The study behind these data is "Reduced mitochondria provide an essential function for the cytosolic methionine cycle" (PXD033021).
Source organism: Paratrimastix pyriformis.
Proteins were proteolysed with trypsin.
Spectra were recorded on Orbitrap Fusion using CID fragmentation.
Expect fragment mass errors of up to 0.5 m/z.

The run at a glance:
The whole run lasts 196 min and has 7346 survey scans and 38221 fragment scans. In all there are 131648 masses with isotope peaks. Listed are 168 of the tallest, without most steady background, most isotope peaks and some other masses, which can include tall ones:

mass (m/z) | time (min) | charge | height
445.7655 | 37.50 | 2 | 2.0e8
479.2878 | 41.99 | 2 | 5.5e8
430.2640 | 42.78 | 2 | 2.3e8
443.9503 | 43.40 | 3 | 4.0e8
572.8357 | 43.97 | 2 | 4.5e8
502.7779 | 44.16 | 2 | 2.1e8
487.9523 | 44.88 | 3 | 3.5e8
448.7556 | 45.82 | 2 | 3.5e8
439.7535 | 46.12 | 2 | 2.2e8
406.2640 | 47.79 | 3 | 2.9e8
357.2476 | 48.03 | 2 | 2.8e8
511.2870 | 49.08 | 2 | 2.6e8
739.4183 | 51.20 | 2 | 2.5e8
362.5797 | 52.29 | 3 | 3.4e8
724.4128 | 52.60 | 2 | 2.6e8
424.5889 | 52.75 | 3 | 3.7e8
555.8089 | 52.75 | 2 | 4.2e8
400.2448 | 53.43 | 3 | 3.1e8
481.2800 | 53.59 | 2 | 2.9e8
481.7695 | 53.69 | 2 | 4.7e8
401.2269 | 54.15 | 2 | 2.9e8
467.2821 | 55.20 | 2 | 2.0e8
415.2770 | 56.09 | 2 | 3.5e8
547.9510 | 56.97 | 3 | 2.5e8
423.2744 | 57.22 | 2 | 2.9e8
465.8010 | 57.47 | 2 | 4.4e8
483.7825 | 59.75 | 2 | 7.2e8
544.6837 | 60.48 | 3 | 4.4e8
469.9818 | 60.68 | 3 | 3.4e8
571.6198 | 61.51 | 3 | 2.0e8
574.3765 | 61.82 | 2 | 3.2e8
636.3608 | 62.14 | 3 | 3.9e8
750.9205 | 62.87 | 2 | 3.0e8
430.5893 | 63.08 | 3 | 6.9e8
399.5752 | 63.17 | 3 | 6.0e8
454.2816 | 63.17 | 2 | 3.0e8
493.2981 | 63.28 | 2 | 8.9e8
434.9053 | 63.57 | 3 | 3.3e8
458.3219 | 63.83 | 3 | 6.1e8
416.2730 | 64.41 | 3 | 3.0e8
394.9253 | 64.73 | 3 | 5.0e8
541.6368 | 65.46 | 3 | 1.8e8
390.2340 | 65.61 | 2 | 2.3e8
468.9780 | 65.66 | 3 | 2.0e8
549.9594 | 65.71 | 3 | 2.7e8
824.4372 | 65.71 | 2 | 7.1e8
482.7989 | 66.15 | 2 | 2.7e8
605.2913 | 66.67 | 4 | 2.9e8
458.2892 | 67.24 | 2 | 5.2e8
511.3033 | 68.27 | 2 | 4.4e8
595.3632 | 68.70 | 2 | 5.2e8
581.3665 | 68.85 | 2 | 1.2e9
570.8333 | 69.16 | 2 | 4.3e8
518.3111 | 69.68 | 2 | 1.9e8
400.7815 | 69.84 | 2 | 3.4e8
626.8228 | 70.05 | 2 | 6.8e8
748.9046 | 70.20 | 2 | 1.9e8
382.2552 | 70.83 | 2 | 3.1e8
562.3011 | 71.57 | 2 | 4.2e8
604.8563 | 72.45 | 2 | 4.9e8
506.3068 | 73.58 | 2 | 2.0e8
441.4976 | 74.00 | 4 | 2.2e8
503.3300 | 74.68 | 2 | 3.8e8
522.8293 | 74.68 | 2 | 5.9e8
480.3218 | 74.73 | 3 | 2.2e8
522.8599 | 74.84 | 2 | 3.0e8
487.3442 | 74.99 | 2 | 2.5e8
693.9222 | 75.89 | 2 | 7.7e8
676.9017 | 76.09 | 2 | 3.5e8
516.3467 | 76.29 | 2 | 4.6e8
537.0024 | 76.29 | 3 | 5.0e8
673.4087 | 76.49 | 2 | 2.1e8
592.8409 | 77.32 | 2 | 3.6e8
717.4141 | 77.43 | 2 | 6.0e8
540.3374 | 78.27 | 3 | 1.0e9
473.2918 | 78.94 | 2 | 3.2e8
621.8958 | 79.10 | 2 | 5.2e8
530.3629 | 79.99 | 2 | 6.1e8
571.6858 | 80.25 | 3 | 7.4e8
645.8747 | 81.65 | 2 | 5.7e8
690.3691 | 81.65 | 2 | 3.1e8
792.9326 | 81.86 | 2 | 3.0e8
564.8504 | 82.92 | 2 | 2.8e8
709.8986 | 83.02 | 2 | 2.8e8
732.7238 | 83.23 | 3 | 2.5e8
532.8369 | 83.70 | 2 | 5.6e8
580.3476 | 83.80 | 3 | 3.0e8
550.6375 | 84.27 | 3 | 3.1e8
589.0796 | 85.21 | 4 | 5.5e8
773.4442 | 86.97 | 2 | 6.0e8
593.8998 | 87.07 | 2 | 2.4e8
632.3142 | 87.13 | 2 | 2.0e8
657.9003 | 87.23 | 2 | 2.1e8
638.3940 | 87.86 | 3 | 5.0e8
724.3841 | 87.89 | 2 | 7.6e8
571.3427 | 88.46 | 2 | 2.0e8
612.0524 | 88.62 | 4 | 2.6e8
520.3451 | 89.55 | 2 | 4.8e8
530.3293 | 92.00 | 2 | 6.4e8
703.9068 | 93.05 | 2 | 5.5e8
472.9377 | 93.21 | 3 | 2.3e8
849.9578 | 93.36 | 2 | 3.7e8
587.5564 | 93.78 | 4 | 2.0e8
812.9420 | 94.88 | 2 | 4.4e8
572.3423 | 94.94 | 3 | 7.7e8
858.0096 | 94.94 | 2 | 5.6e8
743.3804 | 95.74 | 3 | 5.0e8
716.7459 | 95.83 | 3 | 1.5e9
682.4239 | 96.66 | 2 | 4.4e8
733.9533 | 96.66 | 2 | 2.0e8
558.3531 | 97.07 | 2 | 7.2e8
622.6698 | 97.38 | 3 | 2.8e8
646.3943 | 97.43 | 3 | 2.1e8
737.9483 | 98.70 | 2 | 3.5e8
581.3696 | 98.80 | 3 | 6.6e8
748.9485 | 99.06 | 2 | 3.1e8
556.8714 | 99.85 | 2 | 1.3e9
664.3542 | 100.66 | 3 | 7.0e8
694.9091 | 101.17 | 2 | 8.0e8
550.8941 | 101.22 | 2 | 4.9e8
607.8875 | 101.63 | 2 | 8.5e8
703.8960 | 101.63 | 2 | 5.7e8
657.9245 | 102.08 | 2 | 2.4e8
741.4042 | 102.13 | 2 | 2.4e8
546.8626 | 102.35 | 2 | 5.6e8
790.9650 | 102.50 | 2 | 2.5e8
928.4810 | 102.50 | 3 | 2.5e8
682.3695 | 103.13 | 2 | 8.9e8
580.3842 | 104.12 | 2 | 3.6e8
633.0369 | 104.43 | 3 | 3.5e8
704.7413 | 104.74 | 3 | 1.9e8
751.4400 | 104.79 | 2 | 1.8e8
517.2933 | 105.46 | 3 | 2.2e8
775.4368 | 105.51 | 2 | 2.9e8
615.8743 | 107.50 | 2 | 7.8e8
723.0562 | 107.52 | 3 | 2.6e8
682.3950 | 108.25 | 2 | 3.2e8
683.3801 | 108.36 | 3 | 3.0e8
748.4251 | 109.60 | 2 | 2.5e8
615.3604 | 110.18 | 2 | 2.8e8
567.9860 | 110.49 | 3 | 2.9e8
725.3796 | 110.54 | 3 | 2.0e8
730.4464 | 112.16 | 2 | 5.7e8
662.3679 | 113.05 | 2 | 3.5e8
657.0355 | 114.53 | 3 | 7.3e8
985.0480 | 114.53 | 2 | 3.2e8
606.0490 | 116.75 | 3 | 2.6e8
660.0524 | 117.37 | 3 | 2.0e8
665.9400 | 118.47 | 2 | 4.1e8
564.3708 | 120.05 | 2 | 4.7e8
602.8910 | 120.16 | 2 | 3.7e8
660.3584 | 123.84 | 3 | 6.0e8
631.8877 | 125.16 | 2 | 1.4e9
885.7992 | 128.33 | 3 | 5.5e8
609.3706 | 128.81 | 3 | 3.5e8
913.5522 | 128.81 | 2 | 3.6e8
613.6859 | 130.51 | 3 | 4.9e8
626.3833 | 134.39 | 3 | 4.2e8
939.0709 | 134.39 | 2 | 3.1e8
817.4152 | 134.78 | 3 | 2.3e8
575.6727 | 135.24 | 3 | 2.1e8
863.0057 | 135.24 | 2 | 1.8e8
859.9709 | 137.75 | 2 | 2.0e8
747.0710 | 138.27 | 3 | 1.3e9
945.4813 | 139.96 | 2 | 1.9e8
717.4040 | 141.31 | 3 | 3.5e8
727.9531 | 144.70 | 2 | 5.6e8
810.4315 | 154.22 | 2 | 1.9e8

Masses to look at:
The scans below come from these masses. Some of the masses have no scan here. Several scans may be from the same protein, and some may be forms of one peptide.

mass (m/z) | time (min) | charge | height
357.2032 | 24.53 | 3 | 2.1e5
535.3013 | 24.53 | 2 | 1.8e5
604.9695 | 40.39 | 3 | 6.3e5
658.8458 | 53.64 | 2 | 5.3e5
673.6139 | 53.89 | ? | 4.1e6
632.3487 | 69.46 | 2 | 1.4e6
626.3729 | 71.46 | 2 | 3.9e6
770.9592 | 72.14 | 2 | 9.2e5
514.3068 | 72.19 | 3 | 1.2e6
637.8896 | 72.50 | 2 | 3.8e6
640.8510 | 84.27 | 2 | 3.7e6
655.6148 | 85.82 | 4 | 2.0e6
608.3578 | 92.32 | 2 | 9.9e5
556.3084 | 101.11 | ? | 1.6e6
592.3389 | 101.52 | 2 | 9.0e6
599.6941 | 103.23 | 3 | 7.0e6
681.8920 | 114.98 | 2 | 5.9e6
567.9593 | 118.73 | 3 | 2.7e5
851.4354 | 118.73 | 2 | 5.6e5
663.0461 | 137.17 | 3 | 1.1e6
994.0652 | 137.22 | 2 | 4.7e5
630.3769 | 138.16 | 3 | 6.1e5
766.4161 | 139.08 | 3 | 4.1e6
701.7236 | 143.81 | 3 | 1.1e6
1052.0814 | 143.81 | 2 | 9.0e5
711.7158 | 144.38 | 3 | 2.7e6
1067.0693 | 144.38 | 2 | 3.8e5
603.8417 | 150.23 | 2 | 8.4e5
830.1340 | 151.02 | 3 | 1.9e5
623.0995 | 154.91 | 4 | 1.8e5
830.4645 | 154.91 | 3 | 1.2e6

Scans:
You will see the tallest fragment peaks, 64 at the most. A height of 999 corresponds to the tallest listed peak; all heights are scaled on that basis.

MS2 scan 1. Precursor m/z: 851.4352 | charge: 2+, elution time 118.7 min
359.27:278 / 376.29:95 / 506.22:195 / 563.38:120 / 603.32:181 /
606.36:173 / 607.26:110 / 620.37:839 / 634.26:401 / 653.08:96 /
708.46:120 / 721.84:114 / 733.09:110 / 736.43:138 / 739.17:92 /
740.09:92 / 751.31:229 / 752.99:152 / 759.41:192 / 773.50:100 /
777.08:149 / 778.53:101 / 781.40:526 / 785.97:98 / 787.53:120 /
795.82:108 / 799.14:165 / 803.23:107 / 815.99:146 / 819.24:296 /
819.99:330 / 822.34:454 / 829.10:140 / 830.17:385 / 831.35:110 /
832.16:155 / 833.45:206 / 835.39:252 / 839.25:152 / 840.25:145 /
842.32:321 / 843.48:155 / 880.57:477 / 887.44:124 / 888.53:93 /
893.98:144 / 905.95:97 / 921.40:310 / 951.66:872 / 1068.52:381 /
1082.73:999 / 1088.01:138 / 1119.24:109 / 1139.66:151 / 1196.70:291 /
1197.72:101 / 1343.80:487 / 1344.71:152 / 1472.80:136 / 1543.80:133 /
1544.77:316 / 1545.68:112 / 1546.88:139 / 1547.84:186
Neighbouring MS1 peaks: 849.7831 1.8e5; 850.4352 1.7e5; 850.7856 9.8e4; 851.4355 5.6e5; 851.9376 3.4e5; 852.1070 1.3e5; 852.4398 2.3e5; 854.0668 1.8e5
Ions assigned: 620.37 y5 | 751.31 y6 +M | 376.29 y6^2+ | 822.34 y7 +A | 921.40 y8 +V | 1068.52 y9 +F | 1139.66 y10 +A | 1196.70 y11 +G | 1343.80 y12 +F | 359.27 b1 +[+229.1629]-E | 506.22 b2 +F | 563.38 b3 +G | 634.26 b4 +A | 781.40 b5 +F | 880.57 b6 +V | 951.66 b7 +A | 1082.73 b8 +M | 603.32 y5-NH3 | 606.36 a4 | 842.32 precursor-H2O^2+ | 1197.72 y11 M+1 | 1344.71 y12 M+1
Plausible peptides:
1. [+229.1629]-EFGAFVAMPGYQR | almost certain, 99%
Protein: Nucleolar protein of 40 kDa (PAPYR_7831, A0ABQ8UBZ8)

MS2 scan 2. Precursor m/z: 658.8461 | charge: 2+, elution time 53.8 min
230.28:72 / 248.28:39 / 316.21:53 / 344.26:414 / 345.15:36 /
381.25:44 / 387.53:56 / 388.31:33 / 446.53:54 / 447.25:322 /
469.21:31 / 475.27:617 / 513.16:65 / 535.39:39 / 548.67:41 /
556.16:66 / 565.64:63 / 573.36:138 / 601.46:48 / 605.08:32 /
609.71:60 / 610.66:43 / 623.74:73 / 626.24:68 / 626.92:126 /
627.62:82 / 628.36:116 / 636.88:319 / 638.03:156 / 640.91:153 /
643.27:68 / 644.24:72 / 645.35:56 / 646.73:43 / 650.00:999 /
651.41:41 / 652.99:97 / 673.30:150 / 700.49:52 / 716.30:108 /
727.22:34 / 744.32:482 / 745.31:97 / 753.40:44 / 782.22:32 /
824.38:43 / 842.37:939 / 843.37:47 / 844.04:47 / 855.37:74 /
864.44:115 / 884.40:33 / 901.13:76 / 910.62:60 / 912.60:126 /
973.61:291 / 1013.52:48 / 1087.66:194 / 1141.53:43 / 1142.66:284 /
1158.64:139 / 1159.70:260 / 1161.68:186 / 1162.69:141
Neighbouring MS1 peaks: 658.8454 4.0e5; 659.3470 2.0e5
Ions assigned: 573.36 y5 | 644.24 y6 +A | 842.37 y8 +PT | 973.61 y9 +M | 344.26 b1 +[+229.1629]-N | 475.27 b2 +M | 673.30 b4 +PT | 744.32 b5 +A | 912.60 b7 +PA | 1013.52 b8 +T | 1142.66 b9 +E | 626.24 y6-H2O | 316.21 a1 | 447.25 a2 | 650.00 precursor-H2O^2+ | 843.37 y8 M+1
Plausible peptides:
1. [+229.1629]-NMPTAPATER | almost certain, 99%
Protein: Uncharacterized protein (PAPYR_8862, A0ABQ8UCC4)

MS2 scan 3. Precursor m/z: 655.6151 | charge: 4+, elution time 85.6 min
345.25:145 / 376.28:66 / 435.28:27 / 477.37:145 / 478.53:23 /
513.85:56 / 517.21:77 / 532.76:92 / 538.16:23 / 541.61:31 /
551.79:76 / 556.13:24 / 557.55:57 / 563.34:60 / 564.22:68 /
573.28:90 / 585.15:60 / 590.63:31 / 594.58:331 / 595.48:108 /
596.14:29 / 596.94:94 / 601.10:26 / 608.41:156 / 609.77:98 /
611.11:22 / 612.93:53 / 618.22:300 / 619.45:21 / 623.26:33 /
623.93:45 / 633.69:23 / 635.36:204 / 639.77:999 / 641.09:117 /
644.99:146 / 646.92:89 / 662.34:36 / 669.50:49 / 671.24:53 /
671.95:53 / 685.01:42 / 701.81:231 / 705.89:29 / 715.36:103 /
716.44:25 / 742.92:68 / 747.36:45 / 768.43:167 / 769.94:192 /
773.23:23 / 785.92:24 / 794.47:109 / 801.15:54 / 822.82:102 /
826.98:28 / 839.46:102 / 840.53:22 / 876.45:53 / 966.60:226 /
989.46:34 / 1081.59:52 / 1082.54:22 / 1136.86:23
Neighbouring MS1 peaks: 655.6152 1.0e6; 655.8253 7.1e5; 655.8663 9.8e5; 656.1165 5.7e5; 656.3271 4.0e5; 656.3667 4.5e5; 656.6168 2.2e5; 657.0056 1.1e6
Ions assigned: 376.28 y1 +K[+229.1629] | 477.37 y2 +T | 608.41 y3 +M | 768.43 y4 +C[+57.0215] | 839.46 y5 +A | 1081.59 y8 +GGQ | 609.77 y9^2+ +H | 822.82 y13^2+ | 644.99 b7^2+ | 701.81 b8^2+ +I | 769.94 b9^2+ +H | 826.98 b11^2+ +GG | 594.58 b12^3+ +Q | 618.22 b13^3+ +A | 478.53 y2 M+1 | 840.53 y5 M+1 | 1082.54 y8 M+1
Plausible peptides:
1. [+229.1629]-K[+229.1629]QM[+15.9949]IVDVIHGGQAC[+57.0215]MTK[+229.1629] | almost certain, 99%
Protein: 40S ribosomal protein S24 (PAPYR_10156, A0ABQ8UAR0)

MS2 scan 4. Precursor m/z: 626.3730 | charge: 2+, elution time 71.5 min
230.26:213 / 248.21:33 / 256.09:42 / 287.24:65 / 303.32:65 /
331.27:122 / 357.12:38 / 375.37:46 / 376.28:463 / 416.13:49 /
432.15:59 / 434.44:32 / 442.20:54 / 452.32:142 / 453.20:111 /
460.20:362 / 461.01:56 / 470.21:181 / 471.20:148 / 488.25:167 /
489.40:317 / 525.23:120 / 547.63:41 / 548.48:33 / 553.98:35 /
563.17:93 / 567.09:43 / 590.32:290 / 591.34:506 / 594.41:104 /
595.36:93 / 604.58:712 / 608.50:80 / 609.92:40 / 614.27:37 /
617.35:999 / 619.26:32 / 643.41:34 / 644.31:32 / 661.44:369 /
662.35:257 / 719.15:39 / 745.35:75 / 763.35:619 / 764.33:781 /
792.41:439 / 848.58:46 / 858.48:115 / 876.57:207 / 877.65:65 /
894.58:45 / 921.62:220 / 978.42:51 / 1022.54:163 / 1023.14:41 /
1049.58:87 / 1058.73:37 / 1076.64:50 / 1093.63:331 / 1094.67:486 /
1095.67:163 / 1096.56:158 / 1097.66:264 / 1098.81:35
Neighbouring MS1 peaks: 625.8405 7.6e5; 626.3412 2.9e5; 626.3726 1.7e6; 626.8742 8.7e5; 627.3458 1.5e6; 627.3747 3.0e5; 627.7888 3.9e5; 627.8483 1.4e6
Ions assigned: 376.28 y1 +K[+229.1629] | 489.40 y2 +I | 590.32 y3 +T | 661.44 y4 +A | 792.41 y5 +M | 921.62 y6 +E | 460.20 b2 +[+229.1629]-TE | 591.34 b3 +M | 662.35 b4 +A | 763.35 b5 +T | 876.57 b6 +I | 643.41 y4-H2O | 452.32 y6-H2O^2+ | 442.20 b2-H2O | 745.35 b5-H2O | 858.48 b6-H2O | 303.32 a1 | 563.17 a3 | 331.27 b1 or y4^2+ | 617.35 precursor-H2O^2+ | 461.01 b2 M+1 | 877.65 b6 M+1
Plausible peptides:
1. [+229.1629]-TEMATIK[+229.1629] | almost certain, 99%
Protein: Spore coat protein H (PAPYR_5313, A0ABQ8UHU1)

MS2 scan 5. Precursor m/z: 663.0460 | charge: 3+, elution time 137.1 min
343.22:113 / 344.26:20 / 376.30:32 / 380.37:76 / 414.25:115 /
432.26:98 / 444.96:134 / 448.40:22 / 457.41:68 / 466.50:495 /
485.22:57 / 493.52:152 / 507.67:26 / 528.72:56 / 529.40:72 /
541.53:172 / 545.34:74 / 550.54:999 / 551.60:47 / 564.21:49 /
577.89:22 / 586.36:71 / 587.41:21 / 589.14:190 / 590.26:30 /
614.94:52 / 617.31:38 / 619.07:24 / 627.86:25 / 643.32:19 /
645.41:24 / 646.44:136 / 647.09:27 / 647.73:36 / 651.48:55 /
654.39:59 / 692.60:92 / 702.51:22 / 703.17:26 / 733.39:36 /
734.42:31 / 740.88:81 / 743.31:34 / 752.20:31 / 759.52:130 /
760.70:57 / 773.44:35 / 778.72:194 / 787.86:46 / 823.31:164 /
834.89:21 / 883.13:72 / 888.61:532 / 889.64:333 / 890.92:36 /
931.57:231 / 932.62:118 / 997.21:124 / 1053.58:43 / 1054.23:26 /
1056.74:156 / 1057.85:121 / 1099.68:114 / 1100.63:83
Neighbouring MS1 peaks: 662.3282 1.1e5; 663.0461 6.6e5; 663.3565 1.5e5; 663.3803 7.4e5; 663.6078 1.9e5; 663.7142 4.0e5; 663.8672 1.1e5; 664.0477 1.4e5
Ions assigned: 343.22 y3 +PAR | 414.25 y4 +A | 485.22 y5 +A | 586.36 y6 +T | 733.39 y7 +F | 931.57 y9 +PT | 466.50 y9^2+ | 1099.68 y11 +PA | 550.54 y11^2+ | 614.94 y12^2+ +E | 646.44 b4 | 759.52 b5 +L | 888.61 b6 +E | 444.96 b6^2+ | 1056.74 b8 +PA | 627.86 b10^2+ +PT | 823.31 b14^2+ | 541.53 y11-H2O^2+ | 692.60 b11-H2O^2+ | 778.72 b13-H2O^2+ | 448.40 a2 | 493.52 b7^2+ or y10-NH3^2+ | 587.41 y6 M+1 | 760.70 b5 M+1 | 889.64 b6 M+1 | 932.62 y9 M+1 | 1057.85 b8 M+1 | 1100.63 y11 M+1
Plausible peptides:
1. [+229.1629]-VFLGLEPAPTFTAAPAR | almost certain, 99%
Protein: phenylalanine--tRNA ligase (PAPYR_881, A0ABQ8UT16)

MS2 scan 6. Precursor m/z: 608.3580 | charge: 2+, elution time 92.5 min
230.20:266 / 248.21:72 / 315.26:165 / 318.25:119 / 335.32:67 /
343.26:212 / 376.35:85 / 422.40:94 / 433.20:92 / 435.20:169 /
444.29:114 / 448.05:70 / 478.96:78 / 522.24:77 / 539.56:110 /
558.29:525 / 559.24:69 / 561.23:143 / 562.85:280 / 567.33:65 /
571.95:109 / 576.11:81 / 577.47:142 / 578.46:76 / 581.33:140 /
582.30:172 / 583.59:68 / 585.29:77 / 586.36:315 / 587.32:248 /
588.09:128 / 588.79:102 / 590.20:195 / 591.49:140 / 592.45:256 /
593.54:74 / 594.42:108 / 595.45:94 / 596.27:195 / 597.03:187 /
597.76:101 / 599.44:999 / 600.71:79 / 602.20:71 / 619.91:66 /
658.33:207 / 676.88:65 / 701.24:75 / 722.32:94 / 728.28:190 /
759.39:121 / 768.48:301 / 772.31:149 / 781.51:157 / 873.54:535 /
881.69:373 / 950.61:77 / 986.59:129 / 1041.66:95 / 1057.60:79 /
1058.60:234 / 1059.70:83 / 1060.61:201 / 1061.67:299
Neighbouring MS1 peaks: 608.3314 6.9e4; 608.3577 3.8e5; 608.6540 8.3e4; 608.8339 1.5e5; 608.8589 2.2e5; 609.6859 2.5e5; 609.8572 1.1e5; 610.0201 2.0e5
Ions assigned: 335.32 y2 +C[+57.0215]R | 561.23 y4 +LL | 658.33 y5 +P | 772.31 y6 +N | 873.54 y7 +T | 343.26 b1 +[+229.1629]-I | 444.29 b2 +T | 558.29 b3 +N | 768.48 b5 +PL | 881.69 b6 +L | 1041.66 b7 +C[+57.0215] | 315.26 a1 | 599.44 precursor-H2O^2+ | 559.24 b3 M+1
Plausible peptides:
1. [+229.1629]-ITNPLLC[+57.0215]R | almost certain, 99%
Protein: 40S ribosomal protein S24 (PAPYR_10156, A0ABQ8UAR0)

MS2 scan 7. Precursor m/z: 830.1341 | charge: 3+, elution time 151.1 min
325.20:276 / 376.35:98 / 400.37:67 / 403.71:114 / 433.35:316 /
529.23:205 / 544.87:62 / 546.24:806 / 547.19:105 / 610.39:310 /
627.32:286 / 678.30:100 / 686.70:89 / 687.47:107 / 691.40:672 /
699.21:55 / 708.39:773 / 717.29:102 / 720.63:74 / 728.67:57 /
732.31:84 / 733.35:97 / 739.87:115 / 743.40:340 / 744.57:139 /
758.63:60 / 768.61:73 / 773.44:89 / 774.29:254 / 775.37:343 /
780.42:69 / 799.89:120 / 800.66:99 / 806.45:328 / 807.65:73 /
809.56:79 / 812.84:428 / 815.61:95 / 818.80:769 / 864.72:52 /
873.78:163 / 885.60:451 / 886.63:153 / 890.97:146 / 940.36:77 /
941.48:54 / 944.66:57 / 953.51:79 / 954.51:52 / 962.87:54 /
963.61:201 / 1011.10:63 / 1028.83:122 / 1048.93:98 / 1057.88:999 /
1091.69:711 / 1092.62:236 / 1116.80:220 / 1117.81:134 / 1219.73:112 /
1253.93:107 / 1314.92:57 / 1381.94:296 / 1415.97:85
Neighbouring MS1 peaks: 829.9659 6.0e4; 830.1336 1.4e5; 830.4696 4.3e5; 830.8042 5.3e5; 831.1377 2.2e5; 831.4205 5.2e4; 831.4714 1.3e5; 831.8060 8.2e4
Ions assigned: 376.35 y1 +K[+229.1629] | 433.35 y2 +G | 546.24 y3 +L | 732.31 y4 +W | 768.61 y12^2+ | 873.78 y14^2+ +PL | 743.40 b5 | 953.51 b7 +PL | 1116.80 b8 +Y | 799.89 b13^2+ | 1028.83 b17^2+ | 815.61 y5-H2O | 864.72 y14-H2O^2+ | 547.19 y3 M+1 | 744.57 b5 M+1 | 954.51 b7 M+1 | 1117.81 b8 M+1
Plausible peptides:
1. [+229.1629]-VEDAVPLYPLGNTGTWLGK[+229.1629] | highly likely, 90%
Protein: CBM20 domain-containing protein (PAPYR_2016, A0ABQ8UUM2)

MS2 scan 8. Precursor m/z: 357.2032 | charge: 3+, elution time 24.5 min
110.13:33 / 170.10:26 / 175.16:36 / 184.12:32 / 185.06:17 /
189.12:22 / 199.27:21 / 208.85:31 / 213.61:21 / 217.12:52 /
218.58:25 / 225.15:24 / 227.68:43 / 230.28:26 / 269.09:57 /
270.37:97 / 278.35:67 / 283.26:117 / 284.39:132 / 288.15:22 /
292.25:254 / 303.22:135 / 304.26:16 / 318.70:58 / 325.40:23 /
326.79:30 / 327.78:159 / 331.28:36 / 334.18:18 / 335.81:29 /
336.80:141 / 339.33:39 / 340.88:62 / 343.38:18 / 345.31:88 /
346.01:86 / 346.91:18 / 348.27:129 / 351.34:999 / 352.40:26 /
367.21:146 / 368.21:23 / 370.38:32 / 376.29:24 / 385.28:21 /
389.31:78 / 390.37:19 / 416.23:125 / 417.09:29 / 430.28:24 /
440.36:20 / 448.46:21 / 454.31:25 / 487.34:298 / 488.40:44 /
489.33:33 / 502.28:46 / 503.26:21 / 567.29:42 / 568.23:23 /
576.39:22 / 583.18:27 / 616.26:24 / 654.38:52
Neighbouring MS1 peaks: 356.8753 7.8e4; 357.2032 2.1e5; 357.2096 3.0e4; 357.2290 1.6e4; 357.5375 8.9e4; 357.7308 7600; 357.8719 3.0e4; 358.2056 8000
Ions assigned: 175.16 y1 +R | 303.22 y2 +Q | 416.23 y3 +I | 487.34 y4 +A | 367.21 b1 +[+229.1629]-H | 454.31 b2 +S | 292.25 b3^2+ +E | 654.38 b4 +A | 327.78 b4^2+ | 351.34 precursor-H2O^3+ | 110.13 immonium H | 368.21 b1 M+1 | 417.09 y3 M+1 | 488.40 y4 M+1
Plausible peptides:
1. [+229.1629]-HSEAIQR | almost certain, 99%
Protein: Nucleolar protein of 40 kDa (PAPYR_7831, A0ABQ8UBZ8)

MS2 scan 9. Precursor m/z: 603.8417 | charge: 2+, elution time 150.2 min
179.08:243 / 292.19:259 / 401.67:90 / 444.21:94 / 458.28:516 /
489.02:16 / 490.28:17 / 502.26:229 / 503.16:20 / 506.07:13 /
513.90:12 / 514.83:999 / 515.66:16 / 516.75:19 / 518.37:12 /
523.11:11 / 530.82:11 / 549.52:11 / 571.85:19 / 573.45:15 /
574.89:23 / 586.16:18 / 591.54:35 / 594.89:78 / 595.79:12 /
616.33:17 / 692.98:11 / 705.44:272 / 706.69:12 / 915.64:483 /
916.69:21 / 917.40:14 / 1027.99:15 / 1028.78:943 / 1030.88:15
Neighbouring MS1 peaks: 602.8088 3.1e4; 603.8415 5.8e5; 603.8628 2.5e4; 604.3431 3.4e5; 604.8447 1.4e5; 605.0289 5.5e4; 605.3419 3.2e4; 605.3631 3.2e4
Ions assigned: 179.08 y1 +C[+57.0215] | 292.19 y2 +L | 502.26 y4 +PL | 591.54 b3 +[+229.1629]-FIT | 705.44 b4 +N | 915.64 b6 +PL | 1028.78 b7 +L | 594.89 precursor-H2O^2+ | 503.16 y4 M+1 | 916.69 b6 M+1
Plausible peptides:
1. [+229.1629]-FITNPLLC[+57.0215] | almost certain, 99%
Protein: 40S ribosomal protein S24 (PAPYR_10156, A0ABQ8UAR0)

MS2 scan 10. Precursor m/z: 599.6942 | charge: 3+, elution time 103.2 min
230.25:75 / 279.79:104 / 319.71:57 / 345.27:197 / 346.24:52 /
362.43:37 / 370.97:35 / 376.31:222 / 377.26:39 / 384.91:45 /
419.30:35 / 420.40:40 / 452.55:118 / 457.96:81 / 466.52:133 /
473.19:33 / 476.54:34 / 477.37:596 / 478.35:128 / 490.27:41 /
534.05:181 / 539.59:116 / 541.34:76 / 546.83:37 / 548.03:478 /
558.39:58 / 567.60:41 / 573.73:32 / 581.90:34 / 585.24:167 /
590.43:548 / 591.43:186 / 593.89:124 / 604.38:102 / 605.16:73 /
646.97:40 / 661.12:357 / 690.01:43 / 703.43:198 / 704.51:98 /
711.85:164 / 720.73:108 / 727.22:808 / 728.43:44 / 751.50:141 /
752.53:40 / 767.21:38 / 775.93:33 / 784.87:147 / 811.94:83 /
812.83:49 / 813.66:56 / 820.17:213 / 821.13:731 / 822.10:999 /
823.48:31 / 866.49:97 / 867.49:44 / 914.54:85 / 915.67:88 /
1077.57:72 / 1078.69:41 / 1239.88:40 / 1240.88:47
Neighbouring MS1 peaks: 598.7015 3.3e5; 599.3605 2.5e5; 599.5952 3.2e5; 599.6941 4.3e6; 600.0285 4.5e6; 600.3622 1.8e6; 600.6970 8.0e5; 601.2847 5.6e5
Ions assigned: 376.31 y1 +K[+229.1629] | 477.37 y2 +T | 590.43 y3 +I | 703.43 y4 +L | 866.49 y5 +Y | 1239.88 y8 +PIY | 727.22 y10^2+ +GR | 345.27 b1 +[+229.1629]-D | 558.39 b3 +GR | 279.79 b3^2+ | 384.91 b5^2+ +PI | 466.52 b6^2+ +Y | 548.03 b7^2+ +Y | 604.38 b8^2+ +L | 661.12 b9^2+ +I | 711.85 b10^2+ +T | 541.34 b3-NH3 | 751.50 b5-NH3 | 914.54 b6-NH3 | 1077.57 b7-NH3 | 593.89 precursor-H2O^3+ | 377.26 y1 M+1 | 478.35 y2 M+1 | 591.43 y3 M+1 | 704.51 y4 M+1 | 752.53 b5-NH3 M+1 | 867.49 y5 M+1 | 1078.69 b7-NH3 M+1
Plausible peptides:
1. [+229.1629]-DGRPIYYLITK[+229.1629] | almost certain, 99%
Protein: O-acetyl-ADP-ribose deacetylase 1 (PAPYR_3896, A0ABQ8UKV7)

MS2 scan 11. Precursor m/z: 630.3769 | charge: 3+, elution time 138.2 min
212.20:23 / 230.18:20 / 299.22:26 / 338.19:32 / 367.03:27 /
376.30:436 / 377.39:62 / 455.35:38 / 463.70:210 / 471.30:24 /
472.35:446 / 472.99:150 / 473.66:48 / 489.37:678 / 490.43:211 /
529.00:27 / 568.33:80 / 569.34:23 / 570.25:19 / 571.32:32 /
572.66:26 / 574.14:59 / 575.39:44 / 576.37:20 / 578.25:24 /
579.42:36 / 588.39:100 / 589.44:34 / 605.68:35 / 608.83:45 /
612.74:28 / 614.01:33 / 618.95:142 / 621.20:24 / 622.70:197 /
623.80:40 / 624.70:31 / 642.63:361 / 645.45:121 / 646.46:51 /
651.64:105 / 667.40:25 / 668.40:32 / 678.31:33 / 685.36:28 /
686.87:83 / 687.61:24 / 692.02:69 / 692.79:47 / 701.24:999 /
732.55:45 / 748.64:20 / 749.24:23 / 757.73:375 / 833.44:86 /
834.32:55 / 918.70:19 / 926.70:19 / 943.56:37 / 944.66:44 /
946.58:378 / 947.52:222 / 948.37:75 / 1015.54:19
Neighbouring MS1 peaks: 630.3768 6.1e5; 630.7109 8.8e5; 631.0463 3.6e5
Ions assigned: 376.30 y1 +K[+229.1629] | 489.37 y2 +L | 588.39 y3 +V | 645.45 y4 +G | 732.55 y5 +S | 943.56 y7 +PN | 472.35 y7^2+ | 529.00 y8^2+ +L | 571.32 b3 +[+229.1629]-LVE | 833.44 b5 +FD | 946.58 b6 +L | 579.42 b8^2+ +PN | 622.70 b9^2+ +S | 651.64 b10^2+ +G | 701.24 b11^2+ +V | 757.73 b12^2+ +L | 642.63 b10-H2O^2+ | 463.70 y7-NH3^2+ or y7-H2O^2+ | 377.39 y1 M+1 | 490.43 y2 M+1 | 589.44 y3 M+1 | 646.46 y4 M+1 | 834.32 b5 M+1 | 947.52 b6 M+1
Plausible peptides:
1. [+229.1629]-LVEFDLPNSGVLK[+229.1629] | almost certain, 99%
Protein: Flagellar associated protein (PAPYR_10149, A0ABQ8U6K7)

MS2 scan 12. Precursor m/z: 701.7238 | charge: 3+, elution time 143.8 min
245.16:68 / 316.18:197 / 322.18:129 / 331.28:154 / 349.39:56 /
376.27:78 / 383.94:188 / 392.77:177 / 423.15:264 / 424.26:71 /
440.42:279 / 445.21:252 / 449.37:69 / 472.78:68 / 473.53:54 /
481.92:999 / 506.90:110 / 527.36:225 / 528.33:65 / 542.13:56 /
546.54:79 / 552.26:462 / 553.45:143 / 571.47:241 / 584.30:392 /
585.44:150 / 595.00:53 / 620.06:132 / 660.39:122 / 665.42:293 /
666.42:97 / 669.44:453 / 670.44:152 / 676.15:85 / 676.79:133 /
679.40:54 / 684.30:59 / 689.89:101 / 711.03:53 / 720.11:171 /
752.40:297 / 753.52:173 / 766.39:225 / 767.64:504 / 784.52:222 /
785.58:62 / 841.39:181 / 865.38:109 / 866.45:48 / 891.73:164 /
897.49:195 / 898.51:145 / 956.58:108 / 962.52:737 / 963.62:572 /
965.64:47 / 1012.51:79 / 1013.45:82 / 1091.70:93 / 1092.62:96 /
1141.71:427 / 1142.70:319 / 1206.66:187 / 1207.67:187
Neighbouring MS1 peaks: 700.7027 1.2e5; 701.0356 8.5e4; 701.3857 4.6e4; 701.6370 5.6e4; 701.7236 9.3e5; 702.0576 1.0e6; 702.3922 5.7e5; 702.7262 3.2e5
Ions assigned: 322.18 y2 +FR | 423.15 y3 +T | 552.26 y4 +E | 665.42 y5 +L | 752.40 y6 +S | 865.38 y7 +L | 962.52 y8 +P | 481.92 y8^2+ | 1091.70 y9 +E | 546.54 y9^2+ | 1206.66 y10 +D | 660.39 y11^2+ +L | 331.28 b1 +[+229.1629]-T | 527.36 b3 +PV | 584.30 b4 +G | 784.52 b6 +IS | 897.49 b7 +L | 449.37 b7^2+ | 1012.51 b8 +D | 506.90 b8^2+ | 1141.71 b9 +E | 571.47 b9^2+ | 620.06 b10^2+ +P | 676.79 b11^2+ +L | 720.11 b12^2+ +S | 841.39 b14^2+ +LE | 891.73 b15^2+ +T | 472.78 y8-H2O^2+ | 595.00 y10-H2O^2+ | 679.40 b5-H2O | 766.39 b6-H2O | 711.03 b12-H2O^2+ | 767.64 b13-H2O^2+ | 669.44 a5 | 424.26 y3 M+1 | 528.33 b3 M+1 | 553.45 y4 M+1 | 585.44 b4 M+1 | 666.42 y5 M+1 | 753.52 y6 M+1 | 785.58 b6 M+1 | 866.45 y7 M+1 | 898.51 b7 M+1 | 963.62 y8 M+1 | 1142.70 b9 M+1
Plausible peptides:
1. [+229.1629]-TPVGISLDEPLSLETFR | almost certain, 99%
Protein: Uncharacterized protein (PAPYR_1752, A0ABQ8UR89)

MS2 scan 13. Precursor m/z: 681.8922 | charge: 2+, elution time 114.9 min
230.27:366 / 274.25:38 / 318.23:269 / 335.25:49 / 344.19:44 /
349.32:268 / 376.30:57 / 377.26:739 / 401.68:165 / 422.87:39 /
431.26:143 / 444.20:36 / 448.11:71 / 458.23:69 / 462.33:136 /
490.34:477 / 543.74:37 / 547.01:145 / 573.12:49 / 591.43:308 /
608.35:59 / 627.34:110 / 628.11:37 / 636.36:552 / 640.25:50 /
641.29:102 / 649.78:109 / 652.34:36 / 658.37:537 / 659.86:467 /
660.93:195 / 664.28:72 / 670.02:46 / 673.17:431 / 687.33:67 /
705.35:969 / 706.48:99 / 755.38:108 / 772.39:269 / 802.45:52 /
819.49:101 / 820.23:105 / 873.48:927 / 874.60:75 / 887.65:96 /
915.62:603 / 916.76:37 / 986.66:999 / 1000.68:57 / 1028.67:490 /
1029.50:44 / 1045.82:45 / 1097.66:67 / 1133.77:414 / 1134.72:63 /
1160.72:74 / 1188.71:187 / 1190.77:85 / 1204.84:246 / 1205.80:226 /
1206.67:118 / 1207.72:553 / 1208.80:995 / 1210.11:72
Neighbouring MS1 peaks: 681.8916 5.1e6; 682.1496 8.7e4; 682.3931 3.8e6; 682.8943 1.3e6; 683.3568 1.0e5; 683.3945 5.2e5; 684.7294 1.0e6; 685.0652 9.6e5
Against scan 6, the neutral mass is about 147.07 Da heavier. Recurring here: scan 6's y2, y5, y6 and y7. Moved by the same mass: scan 6's b1 to 490.34 (b2 here), b2 to 591.43 (b3 here), b3 to 705.35 (b4 here), b5 to 915.62 (b6 here), b6 to 1028.67 (b7 here).
Ions assigned: 335.25 y2 +C[+57.0215]R | 448.11 y3 +L | 658.37 y5 +PL | 772.39 y6 +N | 873.48 y7 +T | 986.66 y8 +I | 377.26 b1 +[+229.1629]-F | 490.34 b2 +I | 591.43 b3 +T | 705.35 b4 +N | 802.45 b5 +P | 915.62 b6 +L | 1028.67 b7 +L | 1188.71 b8 +C[+57.0215] | 318.23 y2-NH3 | 431.26 y3-NH3 | 641.29 y5-NH3 | 755.38 y6-NH3 | 687.33 b4-H2O | 349.32 a1 | 462.33 a2 | 1000.68 a7 | 1160.72 a8 | 673.17 precursor-H2O^2+ | 706.48 b4 M+1 | 874.60 y7 M+1 | 916.76 b6 M+1 | 1029.50 b7 M+1
Plausible peptides:
1. [+229.1629]-FITNPLLC[+57.0215]R | almost certain, 99%
Protein: 40S ribosomal protein S24 (PAPYR_10156, A0ABQ8UAR0)

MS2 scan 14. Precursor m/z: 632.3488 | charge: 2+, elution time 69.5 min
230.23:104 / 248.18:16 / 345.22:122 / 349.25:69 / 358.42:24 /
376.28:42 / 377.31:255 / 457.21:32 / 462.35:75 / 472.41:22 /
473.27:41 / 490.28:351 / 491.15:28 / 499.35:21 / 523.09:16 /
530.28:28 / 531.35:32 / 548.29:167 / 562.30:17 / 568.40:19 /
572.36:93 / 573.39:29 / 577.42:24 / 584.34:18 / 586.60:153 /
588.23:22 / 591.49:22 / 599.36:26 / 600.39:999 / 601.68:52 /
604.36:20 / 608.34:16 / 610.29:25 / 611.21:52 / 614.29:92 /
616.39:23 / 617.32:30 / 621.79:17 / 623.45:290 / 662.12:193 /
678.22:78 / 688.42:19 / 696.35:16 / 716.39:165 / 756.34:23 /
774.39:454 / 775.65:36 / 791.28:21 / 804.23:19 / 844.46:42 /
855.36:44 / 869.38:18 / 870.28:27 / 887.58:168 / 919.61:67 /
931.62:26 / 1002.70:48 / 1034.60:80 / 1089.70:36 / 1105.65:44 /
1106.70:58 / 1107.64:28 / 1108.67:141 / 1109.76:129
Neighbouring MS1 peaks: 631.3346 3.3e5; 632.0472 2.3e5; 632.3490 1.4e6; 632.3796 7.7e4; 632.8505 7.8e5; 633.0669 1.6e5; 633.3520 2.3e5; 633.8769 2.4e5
Ions assigned: 548.29 y5 | 774.39 y7 +PE | 887.58 y8 +I | 377.31 b1 +[+229.1629]-F | 490.28 b2 +I | 716.39 b4 +PE | 844.46 b5 +Q | 931.62 b6 +S | 1002.70 b7 +A | 1089.70 b8 +S | 530.28 y5-H2O | 531.35 y5-NH3 | 756.34 y7-H2O | 472.41 b2-H2O | 349.25 a1 | 462.35 a2 | 623.45 precursor-H2O^2+ | 491.15 b2 M+1
Plausible peptides:
1. [+229.1629]-FIPEQSASR | highly likely, 95%
Protein: Piwi-like protein (PAPYR_8495, A0ABQ8UHL6)

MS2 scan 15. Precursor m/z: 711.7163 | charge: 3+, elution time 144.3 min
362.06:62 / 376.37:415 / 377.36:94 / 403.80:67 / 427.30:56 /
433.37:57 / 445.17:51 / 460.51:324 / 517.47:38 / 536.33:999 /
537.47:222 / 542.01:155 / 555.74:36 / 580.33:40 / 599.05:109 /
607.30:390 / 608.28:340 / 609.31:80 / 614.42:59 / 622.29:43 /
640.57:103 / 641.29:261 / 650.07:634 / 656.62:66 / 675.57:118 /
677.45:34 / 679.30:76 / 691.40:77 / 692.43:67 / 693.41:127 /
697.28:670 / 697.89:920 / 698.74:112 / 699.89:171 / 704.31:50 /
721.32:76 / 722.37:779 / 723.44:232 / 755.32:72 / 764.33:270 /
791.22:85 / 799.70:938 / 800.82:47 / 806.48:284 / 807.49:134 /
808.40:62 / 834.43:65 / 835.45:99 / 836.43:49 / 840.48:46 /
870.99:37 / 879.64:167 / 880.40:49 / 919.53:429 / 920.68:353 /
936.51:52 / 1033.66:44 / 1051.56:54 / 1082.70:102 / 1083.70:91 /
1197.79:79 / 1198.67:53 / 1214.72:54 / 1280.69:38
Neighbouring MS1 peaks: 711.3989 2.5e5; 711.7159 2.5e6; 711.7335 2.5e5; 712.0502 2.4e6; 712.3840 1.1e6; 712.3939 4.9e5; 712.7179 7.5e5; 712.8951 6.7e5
Ions assigned: 376.37 y1 +K[+229.1629] | 536.33 y2 +C[+57.0215] | 607.30 y3 +A | 722.37 y4 +D | 835.45 y5 +L | 936.51 y6 +T | 1051.56 y7 +D | 1214.72 y8 +Y | 622.29 b4 | 693.41 b5 +A | 806.48 b6 +L | 919.53 b7 +I | 460.51 b7^2+ | 1082.70 b8 +Y | 542.01 b8^2+ | 1197.79 b9 +D | 650.07 b10^2+ +T | 764.33 b12^2+ +LD | 799.70 b13^2+ +A | 879.64 b14^2+ +C[+57.0215] | 704.31 y4-H2O | 1280.69 b10-H2O | 599.05 y8-H2O^2+ or b9^2+ | 377.36 y1 M+1 | 537.47 y2 M+1 | 723.44 y4 M+1 | 807.49 b6 M+1 | 836.43 y5 M+1 | 1198.67 b9 M+1
Plausible peptides:
1. [+229.1629]-STGFALIYDTLDAC[+57.0215]K[+229.1629] | almost certain, 99%
Protein: 40S ribosomal protein S24 (PAPYR_10156, A0ABQ8UAR0)

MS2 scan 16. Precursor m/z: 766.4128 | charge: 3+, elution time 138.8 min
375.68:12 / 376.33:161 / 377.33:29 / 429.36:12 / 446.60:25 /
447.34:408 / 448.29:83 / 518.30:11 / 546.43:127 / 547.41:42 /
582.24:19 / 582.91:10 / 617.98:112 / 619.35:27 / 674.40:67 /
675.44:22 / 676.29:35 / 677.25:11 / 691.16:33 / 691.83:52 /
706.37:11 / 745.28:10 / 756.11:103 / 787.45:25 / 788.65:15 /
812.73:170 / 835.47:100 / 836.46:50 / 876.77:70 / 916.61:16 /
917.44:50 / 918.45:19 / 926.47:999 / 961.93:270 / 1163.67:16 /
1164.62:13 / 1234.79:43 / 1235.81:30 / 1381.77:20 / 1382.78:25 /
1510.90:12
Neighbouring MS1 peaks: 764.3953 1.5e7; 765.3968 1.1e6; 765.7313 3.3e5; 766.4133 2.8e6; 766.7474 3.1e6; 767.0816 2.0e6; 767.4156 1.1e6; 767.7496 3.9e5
Ions assigned: 376.33 y1 +K[+229.1629] | 447.34 y2 +A | 546.43 y3 +V | 916.61 y6 +ELQ | 619.35 b3 +[+229.1629]-FEI | 835.47 b5 +SE | 1163.67 b8 +PC[+57.0215]A | 1234.79 b9 +A | 617.98 b9^2+ | 1381.77 b10 +F | 691.83 b10^2+ | 756.11 b11^2+ +E | 812.73 b12^2+ +L | 876.77 b13^2+ +Q | 961.93 b15^2+ +VA | 448.29 y2 M+1 | 547.41 y3 M+1 | 836.46 b5 M+1 | 1164.62 b8 M+1 | 1235.81 b9 M+1
Plausible peptides:
1. [+229.1629]-FEISEPC[+57.0215]AAFELQVAK[+229.1629] | almost certain, 99%
Protein: phenylalanine--tRNA ligase (PAPYR_881, A0ABQ8UT16)

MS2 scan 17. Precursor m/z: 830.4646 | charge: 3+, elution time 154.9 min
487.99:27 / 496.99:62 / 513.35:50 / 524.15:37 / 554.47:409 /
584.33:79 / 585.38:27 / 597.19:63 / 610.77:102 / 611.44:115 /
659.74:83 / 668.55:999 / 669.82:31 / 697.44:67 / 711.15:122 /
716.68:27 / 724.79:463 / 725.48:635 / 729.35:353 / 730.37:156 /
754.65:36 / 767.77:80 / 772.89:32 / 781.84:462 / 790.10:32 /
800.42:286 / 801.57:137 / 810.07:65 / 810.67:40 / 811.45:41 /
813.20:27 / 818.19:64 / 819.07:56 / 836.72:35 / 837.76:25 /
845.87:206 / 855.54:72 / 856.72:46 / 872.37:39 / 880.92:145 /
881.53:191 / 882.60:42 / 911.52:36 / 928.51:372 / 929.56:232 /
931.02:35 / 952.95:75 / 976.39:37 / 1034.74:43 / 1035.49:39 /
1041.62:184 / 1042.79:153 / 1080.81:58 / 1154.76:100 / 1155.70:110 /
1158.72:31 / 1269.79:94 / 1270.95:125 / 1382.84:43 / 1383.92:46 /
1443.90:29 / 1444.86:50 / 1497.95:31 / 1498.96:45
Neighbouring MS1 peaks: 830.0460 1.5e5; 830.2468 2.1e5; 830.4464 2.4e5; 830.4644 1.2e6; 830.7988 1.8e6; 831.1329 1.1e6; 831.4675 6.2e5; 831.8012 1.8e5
Ions assigned: 729.35 y5 | 800.42 y6 +A | 928.51 y7 +Q | 1041.62 y8 +I | 1154.76 y9 +L | 1269.79 y10 +D | 1382.84 y11 +L | 1497.95 y12 +D | 818.19 y13^2+ +H | 513.35 b3 +[+229.1629]-ALV | 584.33 b4 +A | 697.44 b5 +I | 754.65 b6 +G | 855.54 b7 +T | 496.99 b8^2+ +H | 554.47 b9^2+ +D | 610.77 b10^2+ +L | 668.55 b11^2+ +D | 724.79 b12^2+ +L | 781.84 b13^2+ +I | 845.87 b14^2+ +Q | 880.92 b15^2+ +A | 911.52 y7-NH3 | 659.74 b11-H2O^2+ or y17^3+ | 585.38 b4 M+1 | 730.37 y5 M+1 | 801.57 y6 M+1 | 856.72 b7 M+1 | 1042.79 y8 M+1 | 1383.92 y11 M+1
Plausible peptides:
1. [+229.1629]-ALVAIGTHDLDLIQAPFFYR | almost certain, 99%
Protein: phenylalanine--tRNA ligase (PAPYR_881, A0ABQ8UT16)

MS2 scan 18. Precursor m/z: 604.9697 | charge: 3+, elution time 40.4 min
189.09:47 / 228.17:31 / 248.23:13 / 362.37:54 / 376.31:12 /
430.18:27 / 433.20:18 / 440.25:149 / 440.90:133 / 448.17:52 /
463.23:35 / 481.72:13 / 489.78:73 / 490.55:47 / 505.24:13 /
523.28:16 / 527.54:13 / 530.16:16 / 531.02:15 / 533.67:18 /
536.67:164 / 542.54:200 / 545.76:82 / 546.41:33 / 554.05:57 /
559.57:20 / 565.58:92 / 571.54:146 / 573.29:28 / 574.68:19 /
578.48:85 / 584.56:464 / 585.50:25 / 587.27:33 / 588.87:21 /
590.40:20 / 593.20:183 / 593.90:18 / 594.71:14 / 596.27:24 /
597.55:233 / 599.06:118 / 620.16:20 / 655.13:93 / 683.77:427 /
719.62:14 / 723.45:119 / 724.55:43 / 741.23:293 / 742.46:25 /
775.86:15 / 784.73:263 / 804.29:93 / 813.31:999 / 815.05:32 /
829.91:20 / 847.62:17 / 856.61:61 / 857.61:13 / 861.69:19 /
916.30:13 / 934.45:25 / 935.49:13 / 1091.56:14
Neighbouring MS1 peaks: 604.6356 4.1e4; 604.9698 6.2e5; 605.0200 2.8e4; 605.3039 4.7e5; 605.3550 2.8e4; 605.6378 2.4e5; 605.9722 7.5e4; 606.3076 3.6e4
Ions assigned: 463.23 y2 +SK[+229.1629] | 723.45 y4 +PY | 362.37 y4^2+ | 440.25 y5^2+ +R | 489.78 y6^2+ +V | 554.05 y7^2+ +Q | 597.55 y8^2+ +S | 655.13 y9^2+ +D | 683.77 y10^2+ +G | 741.23 y11^2+ +D | 784.73 y12^2+ +S | 813.31 y13^2+ +G | 542.54 y13^3+ | 856.61 y14^2+ +S | 571.54 y14^3+ | 189.09 b2 +TS | 448.17 b5 +GSD | 620.16 b7 +GD | 934.45 b10 +SQV | 545.76 b11^2+ +R | 228.17 b3-H2O | 430.18 b5-H2O | 804.29 y13-H2O^2+ or y13-NH3^2+ | 599.06 precursor-H2O^3+ | 724.55 y4 M+1 | 935.49 b10 M+1
Plausible peptides:
1. TSGSDGDSQVRPYSK[+229.1629] | almost certain, 99%
Protein: Choline transporter-like protein (PAPYR_9666, A0ABQ8U7T5)

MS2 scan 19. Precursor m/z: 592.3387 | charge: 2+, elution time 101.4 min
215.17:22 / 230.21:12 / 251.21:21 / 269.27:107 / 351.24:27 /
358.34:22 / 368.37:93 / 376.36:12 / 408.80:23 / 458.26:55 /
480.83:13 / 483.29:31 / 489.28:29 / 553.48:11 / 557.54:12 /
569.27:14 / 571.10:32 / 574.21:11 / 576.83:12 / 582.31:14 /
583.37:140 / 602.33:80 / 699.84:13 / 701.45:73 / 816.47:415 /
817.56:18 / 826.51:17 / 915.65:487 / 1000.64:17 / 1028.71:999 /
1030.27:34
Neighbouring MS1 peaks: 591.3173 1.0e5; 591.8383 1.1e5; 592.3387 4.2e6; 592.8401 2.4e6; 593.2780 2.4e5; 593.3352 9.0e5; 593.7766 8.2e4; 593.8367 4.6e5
Ions assigned: 269.27 y2 +IH | 368.37 y3 +V | 483.29 y4 +D | 358.34 b1 +[+229.1629]-Q | 489.28 b2 +M | 602.33 b3 +I | 701.45 b4 +V | 816.47 b5 +D | 915.65 b6 +V | 1028.71 b7 +I | 251.21 y2-H2O | 351.24 y3-NH3 | 583.37 precursor-H2O^2+ | 817.56 b5 M+1
Plausible peptides:
1. [+229.1629]-QMIVDVIH | almost certain, 99%
Protein: 40S ribosomal protein S24 (PAPYR_10156, A0ABQ8UAR0)

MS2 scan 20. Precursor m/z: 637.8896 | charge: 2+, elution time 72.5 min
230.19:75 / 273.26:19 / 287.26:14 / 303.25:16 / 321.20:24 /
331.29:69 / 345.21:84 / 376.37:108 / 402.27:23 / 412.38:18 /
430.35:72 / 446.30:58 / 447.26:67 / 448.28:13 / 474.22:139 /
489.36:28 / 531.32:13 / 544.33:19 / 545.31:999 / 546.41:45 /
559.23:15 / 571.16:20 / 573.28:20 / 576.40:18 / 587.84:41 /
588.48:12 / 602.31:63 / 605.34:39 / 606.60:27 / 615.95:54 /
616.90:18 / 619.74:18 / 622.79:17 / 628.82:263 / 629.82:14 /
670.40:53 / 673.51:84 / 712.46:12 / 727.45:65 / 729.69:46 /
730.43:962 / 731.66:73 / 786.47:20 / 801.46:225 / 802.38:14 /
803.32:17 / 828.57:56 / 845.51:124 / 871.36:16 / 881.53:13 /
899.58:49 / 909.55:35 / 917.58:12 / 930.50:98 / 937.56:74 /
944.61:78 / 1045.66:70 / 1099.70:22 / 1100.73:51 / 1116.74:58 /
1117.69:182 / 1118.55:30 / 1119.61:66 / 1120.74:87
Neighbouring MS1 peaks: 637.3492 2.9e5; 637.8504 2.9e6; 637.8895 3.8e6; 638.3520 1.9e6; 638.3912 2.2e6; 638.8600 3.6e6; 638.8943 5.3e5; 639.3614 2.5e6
Ions assigned: 376.37 y1 +K[+229.1629] | 489.36 y2 +I | 730.43 y5 +AAV | 801.46 y6 +A | 930.50 y7 +E | 345.21 b1 +[+229.1629]-D | 474.22 b2 +E | 545.31 b3 +A | 786.47 b6 +AAV | 899.58 b7 +I | 446.30 a2 | 628.82 precursor-H2O^2+ | 546.41 b3 M+1 | 802.38 y6 M+1
Plausible peptides:
1. [+229.1629]-DEAAAVIK[+229.1629] | almost certain, 99%
Protein: Uncharacterized protein (PAPYR_5466, A0ABQ8UPS4)

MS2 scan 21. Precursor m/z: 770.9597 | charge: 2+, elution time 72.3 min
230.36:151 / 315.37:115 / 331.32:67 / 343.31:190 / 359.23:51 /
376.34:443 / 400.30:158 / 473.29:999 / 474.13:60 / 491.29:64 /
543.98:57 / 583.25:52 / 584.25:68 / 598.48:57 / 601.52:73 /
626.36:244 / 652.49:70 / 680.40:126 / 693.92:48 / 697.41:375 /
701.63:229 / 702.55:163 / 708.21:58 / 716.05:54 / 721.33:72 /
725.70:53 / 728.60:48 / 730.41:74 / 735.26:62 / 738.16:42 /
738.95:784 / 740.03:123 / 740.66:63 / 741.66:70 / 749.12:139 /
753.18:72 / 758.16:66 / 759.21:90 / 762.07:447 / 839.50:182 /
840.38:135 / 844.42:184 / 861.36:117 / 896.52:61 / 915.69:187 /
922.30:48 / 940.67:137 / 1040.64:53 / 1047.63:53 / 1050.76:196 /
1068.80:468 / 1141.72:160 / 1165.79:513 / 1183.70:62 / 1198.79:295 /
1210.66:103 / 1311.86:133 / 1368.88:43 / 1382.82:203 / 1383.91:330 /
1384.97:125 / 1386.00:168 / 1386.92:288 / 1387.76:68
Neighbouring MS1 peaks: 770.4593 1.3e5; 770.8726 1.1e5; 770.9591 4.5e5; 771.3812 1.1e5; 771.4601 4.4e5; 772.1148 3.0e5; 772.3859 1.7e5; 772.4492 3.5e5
Ions assigned: 376.34 y1 +K[+229.1629] | 473.29 y2 +P | 601.52 y3 +Q | 844.42 y6 +AAT | 915.69 y7 +A | 1141.72 y9 +PE | 1198.79 y10 +G | 343.31 b1 +[+229.1629]-L | 400.30 b2 +G | 626.36 b4 +PE | 697.41 b5 +A | 839.50 b7 +AA | 940.67 b8 +T | 1068.80 b9 +Q | 1165.79 b10 +P | 359.23 y1-NH3 | 1050.76 b9-H2O | 315.37 a1 | 598.48 a4 | 1040.64 a9 | 762.07 precursor-H2O^2+ | 474.13 y2 M+1
Plausible peptides:
1. [+229.1629]-LGPEAAATQPK[+229.1629] | almost certain, 99%
Protein: Uncharacterized protein (PAPYR_10568, A0ABQ8U9W2)

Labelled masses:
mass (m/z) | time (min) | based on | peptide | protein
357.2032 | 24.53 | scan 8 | [+229.1629]-HSEAIQR | Nucleolar protein of 40 kDa (A0ABQ8UBZ8)
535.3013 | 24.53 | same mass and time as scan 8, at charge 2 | [+229.1629]-HSEAIQR | Nucleolar protein of 40 kDa (A0ABQ8UBZ8)
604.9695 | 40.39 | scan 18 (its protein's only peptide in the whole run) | TSGSDGDSQVRPYSK[+229.1629] | Choline transporter-like protein (A0ABQ8U7T5) (rests on one peptide)
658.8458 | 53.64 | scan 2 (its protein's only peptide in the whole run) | [+229.1629]-NMPTAPATER | Uncharacterized protein (A0ABQ8UCC4) (rests on one peptide)
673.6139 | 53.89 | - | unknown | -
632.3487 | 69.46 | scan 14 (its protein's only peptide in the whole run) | [+229.1629]-FIPEQSASR | Piwi-like protein (A0ABQ8UHL6) (rests on one peptide)
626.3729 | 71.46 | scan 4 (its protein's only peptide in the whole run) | [+229.1629]-TEMATIK[+229.1629] | Spore coat protein H (A0ABQ8UHU1) (rests on one peptide)
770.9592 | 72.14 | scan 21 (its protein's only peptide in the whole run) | [+229.1629]-LGPEAAATQPK[+229.1629] | Uncharacterized protein (A0ABQ8U9W2) (rests on one peptide)
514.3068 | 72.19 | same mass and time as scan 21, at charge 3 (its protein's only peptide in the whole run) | [+229.1629]-LGPEAAATQPK[+229.1629] | Uncharacterized protein (A0ABQ8U9W2) (rests on one peptide)
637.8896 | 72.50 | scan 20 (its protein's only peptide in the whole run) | [+229.1629]-DEAAAVIK[+229.1629] | Uncharacterized protein (A0ABQ8UPS4) (rests on one peptide)
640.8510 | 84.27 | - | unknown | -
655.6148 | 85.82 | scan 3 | [+229.1629]-K[+229.1629]QM[+15.9949]IVDVIHGGQAC[+57.0215]MTK[+229.1629] | 40S ribosomal protein S24 (A0ABQ8UAR0)
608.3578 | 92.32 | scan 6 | [+229.1629]-ITNPLLC[+57.0215]R | 40S ribosomal protein S24 (A0ABQ8UAR0)
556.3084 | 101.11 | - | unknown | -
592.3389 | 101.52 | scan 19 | [+229.1629]-QMIVDVIH | 40S ribosomal protein S24 (A0ABQ8UAR0)
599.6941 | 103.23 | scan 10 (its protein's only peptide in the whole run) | [+229.1629]-DGRPIYYLITK[+229.1629] | O-acetyl-ADP-ribose deacetylase 1 (A0ABQ8UKV7) (rests on one peptide)
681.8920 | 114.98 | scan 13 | [+229.1629]-FITNPLLC[+57.0215]R | 40S ribosomal protein S24 (A0ABQ8UAR0)
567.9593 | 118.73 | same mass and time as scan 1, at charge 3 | [+229.1629]-EFGAFVAMPGYQR | Nucleolar protein of 40 kDa (A0ABQ8UBZ8)
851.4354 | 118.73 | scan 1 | [+229.1629]-EFGAFVAMPGYQR | Nucleolar protein of 40 kDa (A0ABQ8UBZ8)
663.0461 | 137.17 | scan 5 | [+229.1629]-VFLGLEPAPTFTAAPAR | phenylalanine--tRNA ligase (A0ABQ8UT16)
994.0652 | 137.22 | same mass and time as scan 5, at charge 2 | [+229.1629]-VFLGLEPAPTFTAAPAR | phenylalanine--tRNA ligase (A0ABQ8UT16)
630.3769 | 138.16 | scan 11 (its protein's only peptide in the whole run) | [+229.1629]-LVEFDLPNSGVLK[+229.1629] | Flagellar associated protein (A0ABQ8U6K7) (rests on one peptide)
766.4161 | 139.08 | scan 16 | [+229.1629]-FEISEPC[+57.0215]AAFELQVAK[+229.1629] | phenylalanine--tRNA ligase (A0ABQ8UT16)
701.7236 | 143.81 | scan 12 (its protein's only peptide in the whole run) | [+229.1629]-TPVGISLDEPLSLETFR | Uncharacterized protein (A0ABQ8UR89) (rests on one peptide)
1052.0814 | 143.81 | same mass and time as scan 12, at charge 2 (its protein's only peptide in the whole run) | [+229.1629]-TPVGISLDEPLSLETFR | Uncharacterized protein (A0ABQ8UR89) (rests on one peptide)
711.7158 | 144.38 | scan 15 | [+229.1629]-STGFALIYDTLDAC[+57.0215]K[+229.1629] | 40S ribosomal protein S24 (A0ABQ8UAR0)
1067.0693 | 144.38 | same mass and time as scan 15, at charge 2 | [+229.1629]-STGFALIYDTLDAC[+57.0215]K[+229.1629] | 40S ribosomal protein S24 (A0ABQ8UAR0)
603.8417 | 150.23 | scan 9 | [+229.1629]-FITNPLLC[+57.0215] | 40S ribosomal protein S24 (A0ABQ8UAR0)
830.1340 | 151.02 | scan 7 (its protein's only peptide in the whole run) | [+229.1629]-VEDAVPLYPLGNTGTWLGK[+229.1629] | CBM20 domain-containing protein (A0ABQ8UUM2) (rests on one peptide)
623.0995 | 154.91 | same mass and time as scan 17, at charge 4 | [+229.1629]-ALVAIGTHDLDLIQAPFFYR | phenylalanine--tRNA ligase (A0ABQ8UT16)
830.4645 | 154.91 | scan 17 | [+229.1629]-ALVAIGTHDLDLIQAPFFYR | phenylalanine--tRNA ligase (A0ABQ8UT16)

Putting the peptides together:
- Scans 1 and 8: 2 peptides of Nucleolar protein of 40 kDa (PAPYR_7831, A0ABQ8UBZ8). These scans cover residues 49-61 and 497-503 of its 618 residues.
- Scans 3, 6, 9, 13, 15 and 19: 6 peptides of 40S ribosomal protein S24 (PAPYR_10156, A0ABQ8UAR0). These scans cover residues 35-60 and 93-107 of its 162 residues.
- Scans 5, 16 and 17: 3 peptides of phenylalanine--tRNA ligase (PAPYR_881, A0ABQ8UT16). These scans cover residues 70-86, 136-155 and 586-601 of its 610 residues.